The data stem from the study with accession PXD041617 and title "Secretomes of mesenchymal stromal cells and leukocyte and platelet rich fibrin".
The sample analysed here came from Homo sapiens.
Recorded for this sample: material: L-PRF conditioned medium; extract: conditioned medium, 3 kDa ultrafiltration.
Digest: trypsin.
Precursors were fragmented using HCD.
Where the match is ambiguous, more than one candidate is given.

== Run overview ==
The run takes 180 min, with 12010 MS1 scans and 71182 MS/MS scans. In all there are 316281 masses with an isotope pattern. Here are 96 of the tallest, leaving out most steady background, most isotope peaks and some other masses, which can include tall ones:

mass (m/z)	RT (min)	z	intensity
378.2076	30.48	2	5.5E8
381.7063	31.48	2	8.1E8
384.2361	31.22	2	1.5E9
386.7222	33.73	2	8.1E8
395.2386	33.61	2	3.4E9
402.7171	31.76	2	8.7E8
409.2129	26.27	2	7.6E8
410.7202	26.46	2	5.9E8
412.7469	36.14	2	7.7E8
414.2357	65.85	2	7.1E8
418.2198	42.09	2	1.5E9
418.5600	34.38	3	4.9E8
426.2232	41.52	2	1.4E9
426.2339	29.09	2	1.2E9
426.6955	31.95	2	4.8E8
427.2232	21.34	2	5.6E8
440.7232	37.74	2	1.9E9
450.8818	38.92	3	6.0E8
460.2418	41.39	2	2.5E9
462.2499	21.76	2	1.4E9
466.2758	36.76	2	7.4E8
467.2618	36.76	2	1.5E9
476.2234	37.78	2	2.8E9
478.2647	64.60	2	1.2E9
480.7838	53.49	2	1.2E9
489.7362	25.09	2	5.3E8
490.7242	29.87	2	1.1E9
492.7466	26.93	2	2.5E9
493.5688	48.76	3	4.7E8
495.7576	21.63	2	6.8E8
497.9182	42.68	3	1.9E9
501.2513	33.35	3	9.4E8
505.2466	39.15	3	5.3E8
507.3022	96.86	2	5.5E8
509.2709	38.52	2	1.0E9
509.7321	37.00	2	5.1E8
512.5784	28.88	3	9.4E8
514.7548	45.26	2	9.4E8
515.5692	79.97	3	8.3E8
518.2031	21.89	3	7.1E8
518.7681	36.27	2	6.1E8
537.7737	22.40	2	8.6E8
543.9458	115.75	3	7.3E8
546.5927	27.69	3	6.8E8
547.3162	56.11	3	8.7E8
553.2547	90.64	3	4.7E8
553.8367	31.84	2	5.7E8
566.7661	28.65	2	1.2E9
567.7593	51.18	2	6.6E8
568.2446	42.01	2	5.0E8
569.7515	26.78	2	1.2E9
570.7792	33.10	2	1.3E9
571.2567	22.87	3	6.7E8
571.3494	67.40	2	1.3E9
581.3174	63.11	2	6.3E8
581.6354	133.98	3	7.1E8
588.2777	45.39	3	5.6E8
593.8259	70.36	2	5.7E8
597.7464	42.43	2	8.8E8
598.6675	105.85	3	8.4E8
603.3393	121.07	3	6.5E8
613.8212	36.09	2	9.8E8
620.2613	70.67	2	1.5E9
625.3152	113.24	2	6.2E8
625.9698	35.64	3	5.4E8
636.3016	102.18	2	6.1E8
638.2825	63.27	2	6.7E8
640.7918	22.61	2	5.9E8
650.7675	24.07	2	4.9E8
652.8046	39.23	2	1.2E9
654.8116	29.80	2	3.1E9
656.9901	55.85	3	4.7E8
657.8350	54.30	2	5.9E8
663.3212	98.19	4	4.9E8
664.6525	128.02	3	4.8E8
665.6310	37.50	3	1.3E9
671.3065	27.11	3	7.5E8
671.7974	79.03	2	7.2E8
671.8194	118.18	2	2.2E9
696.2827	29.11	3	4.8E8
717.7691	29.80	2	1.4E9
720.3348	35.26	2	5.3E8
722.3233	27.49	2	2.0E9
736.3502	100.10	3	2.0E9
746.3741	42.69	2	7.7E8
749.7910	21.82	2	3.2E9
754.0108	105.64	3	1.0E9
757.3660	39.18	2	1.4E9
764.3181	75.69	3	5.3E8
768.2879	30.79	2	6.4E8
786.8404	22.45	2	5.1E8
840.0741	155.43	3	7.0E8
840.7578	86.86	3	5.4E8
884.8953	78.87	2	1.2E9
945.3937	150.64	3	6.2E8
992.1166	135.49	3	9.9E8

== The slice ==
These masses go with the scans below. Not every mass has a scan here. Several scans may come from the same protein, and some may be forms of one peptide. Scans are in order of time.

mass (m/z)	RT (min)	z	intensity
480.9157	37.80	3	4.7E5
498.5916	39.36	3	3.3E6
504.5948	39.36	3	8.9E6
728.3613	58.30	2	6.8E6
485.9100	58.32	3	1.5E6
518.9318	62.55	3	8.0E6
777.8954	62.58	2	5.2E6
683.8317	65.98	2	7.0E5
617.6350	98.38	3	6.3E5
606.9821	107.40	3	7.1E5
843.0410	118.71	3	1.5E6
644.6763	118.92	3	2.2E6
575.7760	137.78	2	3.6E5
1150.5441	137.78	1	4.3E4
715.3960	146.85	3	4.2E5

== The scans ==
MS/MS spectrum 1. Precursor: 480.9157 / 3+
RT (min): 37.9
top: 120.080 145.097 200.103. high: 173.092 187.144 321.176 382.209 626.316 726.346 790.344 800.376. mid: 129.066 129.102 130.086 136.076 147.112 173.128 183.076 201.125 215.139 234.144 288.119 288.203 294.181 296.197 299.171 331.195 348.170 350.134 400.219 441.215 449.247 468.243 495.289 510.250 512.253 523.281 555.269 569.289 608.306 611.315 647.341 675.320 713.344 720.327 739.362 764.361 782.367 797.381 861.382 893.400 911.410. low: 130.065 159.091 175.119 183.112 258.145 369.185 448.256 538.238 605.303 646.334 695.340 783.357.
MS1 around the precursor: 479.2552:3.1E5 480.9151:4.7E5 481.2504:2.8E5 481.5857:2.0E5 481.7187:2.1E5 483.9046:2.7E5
Hits:
1. AQVTIQSSGTFSSK (confidence 0.99)
From: Alpha-2-macroglobulin (A2M, P01023)
Fragment matches: 120.08 = immonium F, 129.10 = y1-H2O, 130.09 = y1-NH3, 147.11 = y1, 173.13 = VT-CO internal, 183.08 = b2-NH3, 183.11 = VT-H2O internal, 187.14 = TI-CO internal, 200.10 = b2, 201.13 = VT internal, 215.14 = TI internal, 234.14 = y2, 299.17 = b3, 321.18 = y3, 348.17 = y7-H2O^2, 382.21 = b4-H2O, 400.22 = b4, 468.24 = y4, 495.29 = b5-H2O, 512.25 = y10-H2O^2, 569.29 = y5, 608.31 = y6-H2O, 626.32 = y6, 695.34 = y7-H2O, 713.34 = y7, 782.37 = y8-H2O, 783.36 = y8-NH3, 800.38 = y8, 911.41 = y9-NH3

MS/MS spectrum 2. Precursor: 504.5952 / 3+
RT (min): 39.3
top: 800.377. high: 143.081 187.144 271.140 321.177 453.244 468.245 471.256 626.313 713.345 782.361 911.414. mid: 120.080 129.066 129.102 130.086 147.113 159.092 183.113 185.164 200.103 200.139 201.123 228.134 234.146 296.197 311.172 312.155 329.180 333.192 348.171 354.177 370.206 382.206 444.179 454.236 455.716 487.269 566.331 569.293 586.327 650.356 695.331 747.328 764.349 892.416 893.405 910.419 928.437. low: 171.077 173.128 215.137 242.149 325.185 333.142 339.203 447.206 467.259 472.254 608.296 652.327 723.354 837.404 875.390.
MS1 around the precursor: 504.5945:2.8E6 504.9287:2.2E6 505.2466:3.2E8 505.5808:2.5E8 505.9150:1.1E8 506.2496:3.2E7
Relative to scan 1, the neutral mass is about 71.04 Da heavier. The peaks in common include that scan's y1, y2, y3, y4, y5, y6, y7 and y8. Moved by the same mass: that scan's b2 to 271.14 (b3 here), b3 to 370.21 (b4 here), b4 to 471.26 (b5 here).
Hits:
1. AAQVTIQSSGTFSSK (confidence 0.99)
From: Alpha-2-macroglobulin (A2M, P01023)
Fragment matches: 120.08 = immonium F, 129.10 = y1-H2O, 130.09 = y1-NH3, 143.08 = b2, 147.11 = y1, 173.13 = VT-CO internal, 183.11 = VT-H2O internal, 187.14 = TI-CO internal, 200.10 = AQ internal, 200.14 = QV-CO internal, 201.12 = VT internal, 215.14 = TI internal, 228.13 = QV internal, 234.15 = y2, 242.15 = IQ internal, 271.14 = b3, 311.17 = QVT-H2O internal, 321.18 = y3, 329.18 = QVT internal, 333.14 = SSGT internal, 348.17 = y7-H2O^2, 370.21 = b4, 453.24 = b5-H2O, 455.72 = y9-H2O^2, 468.25 = y4, 471.26 = b5, 566.33 = b6-H2O, 569.29 = y5, 626.31 = y6, 695.33 = y7-H2O, 713.35 = y7, 782.36 = y8-H2O, 800.38 = y8, 910.42 = y9-H2O, 911.41 = y9-NH3, 928.44 = y9

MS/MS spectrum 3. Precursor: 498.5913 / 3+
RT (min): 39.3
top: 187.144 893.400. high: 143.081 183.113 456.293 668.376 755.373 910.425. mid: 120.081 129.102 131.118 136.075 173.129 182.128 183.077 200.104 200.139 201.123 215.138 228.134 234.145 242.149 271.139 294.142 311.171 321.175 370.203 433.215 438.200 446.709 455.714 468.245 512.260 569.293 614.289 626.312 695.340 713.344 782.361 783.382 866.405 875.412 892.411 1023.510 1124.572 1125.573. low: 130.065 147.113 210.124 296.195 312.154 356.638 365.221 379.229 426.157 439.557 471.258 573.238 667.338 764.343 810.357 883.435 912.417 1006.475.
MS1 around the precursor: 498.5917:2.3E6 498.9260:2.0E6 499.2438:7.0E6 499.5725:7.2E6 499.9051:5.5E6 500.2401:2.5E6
Compared with scan 2, this peptide measures about 18.01 Da lighter. The peaks in common include that scan's b5, y1, y2, y3, y4, y5, y6 and y7. Shifted by that mass: scan 2's y8 to 782.36, y9 to 910.43.
Hits:
1. AAQVTIQS[Dehydrated]SGTFSSK (confidence 0.85)
2. AAQVTIQSS[Dehydrated]GTFSSK (confidence 0.05)
The site of the modification is ambiguous.
From: Alpha-2-macroglobulin (A2M, P01023)
Fragment matches (best match): 120.08 = immonium F, 129.10 = y1-H2O, 143.08 = b2, 147.11 = y1, 173.13 = VT-CO internal, 183.11 = VT-H2O internal, 187.14 = TI-CO internal, 200.10 = AQ internal, 200.14 = QV-CO internal, 201.12 = VT internal, 215.14 = TI internal, 228.13 = QV internal, 234.15 = y2, 242.15 = IQ internal, 271.14 = b3, 311.17 = IQS[Dehydrated] internal, 321.18 = y3, 370.20 = b4, 446.71 = y9-H2O^2, 455.71 = y9^2, 468.25 = y4, 471.26 = b5, 512.26 = y10^2, 569.29 = y5, 626.31 = y6, 667.34 = y13-H2O^2, 695.34 = y7-H2O, 713.34 = y7, 764.34 = y8-H2O, 782.36 = y8, 892.41 = y9-H2O, 893.40 = y9-NH3, 910.43 = y9, 1006.48 = y10-NH3, 1023.51 = y10, 1124.57 = y11, 1125.57 = y11 M+1

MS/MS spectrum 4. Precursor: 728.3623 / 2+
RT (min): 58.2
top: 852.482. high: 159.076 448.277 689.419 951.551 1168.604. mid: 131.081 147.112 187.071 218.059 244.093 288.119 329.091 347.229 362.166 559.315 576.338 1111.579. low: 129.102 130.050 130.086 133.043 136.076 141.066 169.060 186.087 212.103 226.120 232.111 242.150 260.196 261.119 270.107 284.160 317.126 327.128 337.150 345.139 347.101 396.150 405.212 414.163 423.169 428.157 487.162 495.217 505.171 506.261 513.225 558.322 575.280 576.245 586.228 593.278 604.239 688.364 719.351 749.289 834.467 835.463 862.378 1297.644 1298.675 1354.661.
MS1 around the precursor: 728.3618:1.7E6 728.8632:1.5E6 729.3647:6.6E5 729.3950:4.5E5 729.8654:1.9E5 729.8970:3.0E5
Hits:
1. TGEGC[Carbamidomethyl]VYLQTSLK (confidence 0.99)
From: Alpha-2-macroglobulin (A2M, P01023)
Fragment matches: 129.10 = y1-H2O, 130.09 = y1-NH3, 131.08 = a2, 133.04 = immonium C(cam), 136.08 = immonium Y, 141.07 = b2-H2O, 147.11 = y1, 159.08 = b2, 169.06 = GE-H2O internal, 187.07 = GE internal, 218.06 = GC[Carbamidomethyl] internal, 242.15 = LQ internal, 244.09 = GEG internal, 260.20 = y2, 270.11 = b3-H2O, 288.12 = b3, 317.13 = GC[Carbamidomethyl]V internal, 327.13 = b4-H2O, 329.09 = EGC[Carbamidomethyl]-H2O internal, 345.14 = b4, 347.10 = EGC[Carbamidomethyl] internal, 347.23 = y3, 405.21 = YLQ internal, 423.17 = C[Carbamidomethyl]VY internal, 448.28 = y4, 487.16 = b5-H2O, 505.17 = b5, 506.26 = YLQT internal, 558.32 = y5-H2O, 576.25 = a6, 576.34 = y5, 586.23 = b6-H2O, 604.24 = b6, 689.42 = y6, 719.35 = precursor-H2O^2, 749.29 = b7-H2O, 834.47 = y7-H2O, 835.46 = y7-NH3, 852.48 = y7, 862.38 = b8-H2O, 951.55 = y8, 1111.58 = y9, 1168.60 = y10, 1297.64 = y11, 1354.66 = y12

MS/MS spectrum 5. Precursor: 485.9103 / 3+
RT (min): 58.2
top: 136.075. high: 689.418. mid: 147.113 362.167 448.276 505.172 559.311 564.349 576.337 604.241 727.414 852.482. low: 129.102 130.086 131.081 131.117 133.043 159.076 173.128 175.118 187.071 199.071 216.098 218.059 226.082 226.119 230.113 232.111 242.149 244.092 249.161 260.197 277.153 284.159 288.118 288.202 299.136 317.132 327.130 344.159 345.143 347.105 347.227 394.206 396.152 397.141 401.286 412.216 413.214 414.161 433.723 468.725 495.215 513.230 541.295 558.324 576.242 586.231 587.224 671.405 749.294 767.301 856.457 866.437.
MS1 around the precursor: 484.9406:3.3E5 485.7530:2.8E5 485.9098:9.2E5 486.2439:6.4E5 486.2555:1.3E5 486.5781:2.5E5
The same neutral mass as scan 4, at another charge and at about the same time. Shared peaks include scan 4's b6, y1, y2, y3, y4, y5, y6 and y7.
Hits:
1. TGEGC[Carbamidomethyl]VYLQTSLK (confidence 0.99)
From: Alpha-2-macroglobulin (A2M, P01023)
Fragment matches: 129.10 = y1-H2O, 130.09 = y1-NH3, 131.08 = a2, 133.04 = immonium C(cam), 136.08 = immonium Y, 147.11 = y1, 159.08 = b2, 187.07 = GE internal, 218.06 = GC[Carbamidomethyl] internal, 226.08 = GEG-H2O internal, 230.11 = QT internal, 242.15 = LQ internal, 244.09 = GEG internal, 249.16 = YL-CO internal, 260.20 = y2, 277.15 = YL internal, 288.12 = b3, 327.13 = b4-H2O, 345.14 = b4, 347.11 = EGC[Carbamidomethyl] internal, 347.23 = y3, 448.28 = y4, 505.17 = b5, 558.32 = y5-H2O, 559.31 = y5-NH3, 576.24 = a6, 576.34 = y5, 586.23 = b6-H2O, 604.24 = b6, 671.41 = y6-H2O, 689.42 = y6, 749.29 = b7-H2O, 767.30 = b7, 852.48 = y7

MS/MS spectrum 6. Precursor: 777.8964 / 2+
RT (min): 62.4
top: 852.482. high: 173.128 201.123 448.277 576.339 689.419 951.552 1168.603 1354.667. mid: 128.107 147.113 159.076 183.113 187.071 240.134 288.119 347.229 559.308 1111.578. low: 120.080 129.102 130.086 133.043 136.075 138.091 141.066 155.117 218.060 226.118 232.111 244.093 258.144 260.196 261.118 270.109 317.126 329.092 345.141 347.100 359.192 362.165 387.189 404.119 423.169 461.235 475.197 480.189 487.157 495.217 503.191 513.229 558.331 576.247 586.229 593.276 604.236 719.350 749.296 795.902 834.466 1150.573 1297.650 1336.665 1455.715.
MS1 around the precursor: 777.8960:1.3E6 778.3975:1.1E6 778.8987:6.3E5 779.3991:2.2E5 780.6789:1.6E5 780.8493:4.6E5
Compared with scan 4, this peptide measures about 99.07 Da heavier. The peaks in common include that scan's y5, y6, y7, y8, y9, y10, y11 and y12. Shifted by that mass: that scan's b2 to 258.14 (b3 here), b3 to 387.19 (b4 here), b5 to 604.24 (b6 here).
Hits:
1. VTGEGC[Carbamidomethyl]VYLQTSLK (confidence 0.99)
From: Alpha-2-macroglobulin (A2M, P01023)
Fragment matches: 129.10 = y1-H2O, 130.09 = y1-NH3, 133.04 = immonium C(cam), 136.08 = immonium Y, 141.07 = TG-H2O internal, 147.11 = y1, 159.08 = TG internal, 173.13 = a2, 183.11 = b2-H2O, 187.07 = GE internal, 201.12 = b2, 218.06 = GC[Carbamidomethyl] internal, 240.13 = b3-H2O, 244.09 = GEG internal, 258.14 = b3, 260.20 = y2, 270.11 = TGE-H2O internal, 288.12 = TGE internal, 317.13 = GC[Carbamidomethyl]V internal, 329.09 = EGC[Carbamidomethyl]-H2O internal, 345.14 = TGEG internal, 347.10 = EGC[Carbamidomethyl] internal, 347.23 = y3, 359.19 = a4, 387.19 = b4, 423.17 = C[Carbamidomethyl]VY internal, 448.28 = y4, 480.19 = GC[Carbamidomethyl]VY internal, 559.31 = y5-NH3, 576.25 = a6, 576.34 = y5, 586.23 = b6-H2O, 604.24 = b6, 689.42 = y6, 719.35 = y13-H2O^2, 834.47 = y7-H2O, 852.48 = y7, 951.55 = y8, 1111.58 = y9, 1168.60 = y10, 1297.65 = y11, 1336.67 = y12-H2O, 1354.67 = y12, 1455.72 = y13

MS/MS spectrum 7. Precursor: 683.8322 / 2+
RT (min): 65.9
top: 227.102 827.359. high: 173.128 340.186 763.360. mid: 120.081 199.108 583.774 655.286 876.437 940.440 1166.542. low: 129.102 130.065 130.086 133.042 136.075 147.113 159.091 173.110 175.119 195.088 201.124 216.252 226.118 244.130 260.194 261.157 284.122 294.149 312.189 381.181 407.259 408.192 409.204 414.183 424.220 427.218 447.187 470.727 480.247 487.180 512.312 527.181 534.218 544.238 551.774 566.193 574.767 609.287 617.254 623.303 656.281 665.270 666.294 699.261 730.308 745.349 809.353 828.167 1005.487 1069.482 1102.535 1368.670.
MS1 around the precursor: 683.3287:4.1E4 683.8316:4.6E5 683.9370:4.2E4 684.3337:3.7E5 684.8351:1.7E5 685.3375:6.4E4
Hits:
1. SLPELPGEYSM[Oxidation]K (confidence 0.99)
From: Alpha-2-macroglobulin (A2M, P01023)
Fragment matches: 129.10 = y1-H2O, 130.09 = y1-NH3, 136.08 = immonium Y, 147.11 = y1, 173.13 = a2, 199.11 = PE-CO internal, 201.12 = b2, 227.10 = PE internal, 284.12 = PGE internal, 294.15 = y2, 340.19 = LPE internal, 381.18 = y3, 409.20 = b4-H2O, 414.18 = y7^2, 427.22 = b4, 447.19 = PGEY internal, 470.73 = y8^2, 480.25 = y4-CH4SO, 527.18 = EYSM[Oxidation] internal, 534.22 = PGEYS internal, 544.24 = y4, 551.77 = y10-CH4SO^2, 574.77 = y10-H2O^2, 583.77 = y10^2, 609.29 = y5-CH4SO, 623.30 = PELPGE internal, 730.31 = y6, 763.36 = y7-CH4SO, 809.35 = y7-H2O, 827.36 = y7, 940.44 = y8, 1005.49 = y9-CH4SO, 1069.48 = y9, 1102.54 = y10-CH4SO, 1166.54 = y10

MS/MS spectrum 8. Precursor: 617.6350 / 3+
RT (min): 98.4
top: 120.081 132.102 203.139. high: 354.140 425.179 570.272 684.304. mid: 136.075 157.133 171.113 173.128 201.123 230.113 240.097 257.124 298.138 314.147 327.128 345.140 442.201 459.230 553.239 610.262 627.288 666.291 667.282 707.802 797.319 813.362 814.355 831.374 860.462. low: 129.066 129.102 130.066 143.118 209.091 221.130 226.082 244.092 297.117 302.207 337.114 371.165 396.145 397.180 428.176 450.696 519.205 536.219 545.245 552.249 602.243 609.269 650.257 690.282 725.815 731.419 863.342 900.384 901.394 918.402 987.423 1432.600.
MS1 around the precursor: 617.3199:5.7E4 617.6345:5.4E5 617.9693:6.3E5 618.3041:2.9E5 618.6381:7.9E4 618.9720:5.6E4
Hits:
1. QQNAQGGFSSTQDTVVAL (confidence 0.99)
From: Alpha-2-macroglobulin (A2M, P01023) (or a close relative)
Fragment matches: 120.08 = immonium F, 132.10 = y1, 143.12 = VA-CO internal, 171.11 = VA internal, 173.13 = TV-CO internal, 201.12 = TV internal, 203.14 = y2, 230.11 = TQ internal, 240.10 = b2-NH3, 244.09 = QD internal, 257.12 = b2, 302.21 = y3, 314.15 = QNA internal, 327.13 = TQD-H2O internal, 345.14 = TQD internal, 354.14 = b3-NH3, 371.17 = b3, 425.18 = b4-NH3, 442.20 = b4, 552.25 = b5-H2O, 553.24 = b5-NH3, 609.27 = b6-H2O, 610.26 = b6-NH3, 627.29 = b6, 666.29 = b7-H2O, 667.28 = b7-NH3, 684.30 = b7, 813.36 = b8-H2O, 814.36 = b8-NH3, 831.37 = b8, 918.40 = b9, 987.42 = b10-H2O, 1432.60 = b14-H2O

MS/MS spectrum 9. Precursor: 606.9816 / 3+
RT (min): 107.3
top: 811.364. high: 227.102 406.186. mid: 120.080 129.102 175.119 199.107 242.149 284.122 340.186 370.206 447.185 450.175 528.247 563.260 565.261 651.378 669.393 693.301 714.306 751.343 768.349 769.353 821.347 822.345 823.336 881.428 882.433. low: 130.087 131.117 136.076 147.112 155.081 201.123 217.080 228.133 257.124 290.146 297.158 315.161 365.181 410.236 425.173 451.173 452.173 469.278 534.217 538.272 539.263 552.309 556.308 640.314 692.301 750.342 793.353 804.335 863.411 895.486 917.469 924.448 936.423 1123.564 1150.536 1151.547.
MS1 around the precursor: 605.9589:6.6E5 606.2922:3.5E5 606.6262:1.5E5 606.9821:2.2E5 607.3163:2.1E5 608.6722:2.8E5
Hits:
1. LQQVSLPELPGEYSMK (confidence 0.99)
From: Alpha-2-macroglobulin (A2M, P01023)
Fragment matches: 129.10 = y1-H2O, 130.09 = y1-NH3, 136.08 = immonium Y, 147.11 = y1, 155.08 = PG internal, 199.11 = PE-CO internal, 201.12 = SL internal, 227.10 = PE internal, 228.13 = QV internal, 242.15 = b2, 257.12 = QQ internal, 284.12 = PGE internal, 340.19 = LPE internal, 365.18 = y3, 370.21 = b3, 406.19 = y7^2, 447.19 = PGEY internal, 469.28 = b4, 528.25 = y4, 534.22 = PGEYS internal, 556.31 = b5, 651.38 = b6-H2O, 669.39 = b6, 714.31 = y6, 793.35 = y7-H2O, 811.36 = y7, 895.49 = b8, 924.45 = y8, 1150.54 = y10, 1151.55 = y10 M+1

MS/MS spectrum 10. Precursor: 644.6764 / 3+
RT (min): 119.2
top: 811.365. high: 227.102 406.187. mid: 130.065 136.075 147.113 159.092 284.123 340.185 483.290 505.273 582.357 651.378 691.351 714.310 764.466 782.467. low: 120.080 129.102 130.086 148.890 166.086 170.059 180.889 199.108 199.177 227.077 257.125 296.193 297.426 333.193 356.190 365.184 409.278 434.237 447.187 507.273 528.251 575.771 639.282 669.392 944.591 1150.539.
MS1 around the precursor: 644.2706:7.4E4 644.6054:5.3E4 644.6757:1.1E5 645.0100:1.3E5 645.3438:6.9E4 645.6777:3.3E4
Relative to scan 9, this peptide measures about 113.08 Da heavier. Shared peaks include scan 9's y1, y3, y4, y6, y7, y7^2 and y10. Shifted by that mass: that scan's b3 to 483.29 (b4 here), b4 to 582.36 (b5 here), b5 to 669.39 (b6 here), b6 to 782.47 (b7 here).
Hits:
1. LLQQVSLPELPGEYSMK (confidence 0.99)
From: Alpha-2-macroglobulin (A2M, P01023)
Fragment matches: 129.10 = y1-H2O, 130.09 = y1-NH3, 136.08 = immonium Y, 147.11 = y1, 199.11 = PE-CO internal, 199.18 = a2, 227.10 = PE internal, 257.13 = QQ internal, 284.12 = PGE internal, 340.19 = LPE internal, 356.19 = QQV internal, 365.18 = y3, 406.19 = y7^2, 447.19 = PGEY internal, 483.29 = b4, 528.25 = y4, 575.77 = y10^2, 582.36 = b5, 639.28 = y5-H2O, 651.38 = b6-H2O, 669.39 = b6, 714.31 = y6, 764.47 = b7-H2O, 782.47 = b7, 811.37 = y7, 1150.54 = y10

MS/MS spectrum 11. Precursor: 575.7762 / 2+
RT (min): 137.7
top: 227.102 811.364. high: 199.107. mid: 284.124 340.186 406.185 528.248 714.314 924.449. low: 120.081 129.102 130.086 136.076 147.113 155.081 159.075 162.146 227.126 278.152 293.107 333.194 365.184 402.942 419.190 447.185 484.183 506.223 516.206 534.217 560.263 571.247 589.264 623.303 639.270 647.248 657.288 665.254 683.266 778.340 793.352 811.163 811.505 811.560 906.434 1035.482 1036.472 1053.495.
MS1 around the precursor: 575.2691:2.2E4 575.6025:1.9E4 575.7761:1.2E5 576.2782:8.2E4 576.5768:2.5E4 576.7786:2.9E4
Compared with scan 9, the neutral mass is about 668.39 Da lighter. Shared peaks include that scan's y1, y3, y4, y6, y7, y7^2 and y8. Moved by the same mass: that scan's b8 to 227.10 (b2 here).
Hits:
1. PELPGEYSMK (confidence 0.99)
From: Alpha-2-macroglobulin (A2M, P01023)
Fragment matches: 129.10 = y1-H2O, 130.09 = y1-NH3, 136.08 = immonium Y, 147.11 = y1, 155.08 = PG internal, 199.11 = a2, 227.10 = b2, 278.15 = y2, 284.12 = PGE internal, 340.19 = b3, 365.18 = y3, 406.19 = y7^2, 447.19 = PGEY internal, 528.25 = y4, 534.22 = PGEYS internal, 623.30 = b6, 657.29 = y5, 714.31 = y6, 793.35 = y7-H2O, 811.36 = y7, 906.43 = y8-H2O, 924.45 = y8, 1035.48 = y9-H2O, 1036.47 = y9-NH3, 1053.50 = y9

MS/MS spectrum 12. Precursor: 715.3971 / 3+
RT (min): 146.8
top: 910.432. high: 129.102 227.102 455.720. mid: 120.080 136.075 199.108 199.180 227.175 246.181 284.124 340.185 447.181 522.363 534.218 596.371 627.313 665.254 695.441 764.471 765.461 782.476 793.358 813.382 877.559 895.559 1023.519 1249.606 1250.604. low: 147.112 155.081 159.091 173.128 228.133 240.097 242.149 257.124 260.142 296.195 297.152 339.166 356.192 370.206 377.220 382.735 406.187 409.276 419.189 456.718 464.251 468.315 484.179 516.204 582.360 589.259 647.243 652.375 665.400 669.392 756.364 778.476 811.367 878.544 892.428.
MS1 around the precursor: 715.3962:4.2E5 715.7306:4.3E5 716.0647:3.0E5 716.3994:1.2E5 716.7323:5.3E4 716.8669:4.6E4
Hits:
1. LLLQQVSLPELPGEYSMKV (confidence 0.99)
From: Alpha-2-macroglobulin (A2M, P01023)
Fragment matches: 136.08 = immonium Y, 155.08 = PG internal, 199.11 = PE-CO internal, 199.18 = a2, 227.10 = PE internal, 227.18 = b2, 228.13 = QV internal, 242.15 = LQ internal, 246.18 = y2, 257.12 = QQ internal, 260.14 = MK internal, 284.12 = PGE internal, 340.19 = LPE internal, 356.19 = QQV internal, 370.21 = LQQ internal, 377.22 = y3, 455.72 = y8^2, 464.25 = y4, 468.32 = b4, 534.22 = PGEYS internal, 596.37 = b5, 627.31 = y5, 665.25 = PGEYSM internal, 695.44 = b6, 756.36 = y6, 764.47 = b7-H2O, 765.46 = b7-NH3, 782.48 = b7, 813.38 = y7, 877.56 = b8-H2O, 878.54 = b8-NH3, 892.43 = y8-H2O, 895.56 = b8, 910.43 = y8, 1023.52 = y9, 1249.61 = y11, 1250.60 = y11 M+1

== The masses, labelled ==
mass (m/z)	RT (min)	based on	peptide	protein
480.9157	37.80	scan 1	AQVTIQSSGTFSSK	A2M
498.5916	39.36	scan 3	AAQVTIQS[Dehydrated]SGTFSSK (site uncertain)	A2M
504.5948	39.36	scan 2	AAQVTIQSSGTFSSK	A2M
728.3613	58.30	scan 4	TGEGC[Carbamidomethyl]VYLQTSLK	A2M
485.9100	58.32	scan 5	TGEGC[Carbamidomethyl]VYLQTSLK	A2M
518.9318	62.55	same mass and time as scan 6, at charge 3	VTGEGC[Carbamidomethyl]VYLQTSLK	A2M
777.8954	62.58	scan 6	VTGEGC[Carbamidomethyl]VYLQTSLK	A2M
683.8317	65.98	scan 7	SLPELPGEYSM[Oxidation]K	A2M
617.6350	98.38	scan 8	QQNAQGGFSSTQDTVVAL	A2M (or a close relative)
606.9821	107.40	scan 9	LQQVSLPELPGEYSMK	A2M
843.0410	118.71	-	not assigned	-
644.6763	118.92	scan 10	LLQQVSLPELPGEYSMK	A2M
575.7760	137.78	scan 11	PELPGEYSMK	A2M
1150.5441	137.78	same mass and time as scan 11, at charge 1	PELPGEYSMK	A2M
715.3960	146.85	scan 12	LLLQQVSLPELPGEYSMKV	A2M

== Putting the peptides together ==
- Scans 1, 2, 3, 4, 5, 6, 7, 8, 9, 10, 11 and 12: 10 peptides of Alpha-2-macroglobulin (A2M, P01023). These scans cover residues 1241-1258, 1275-1289 and 1298-1329 of its 1474 residues. 1 of the peptides could also come from a close relative.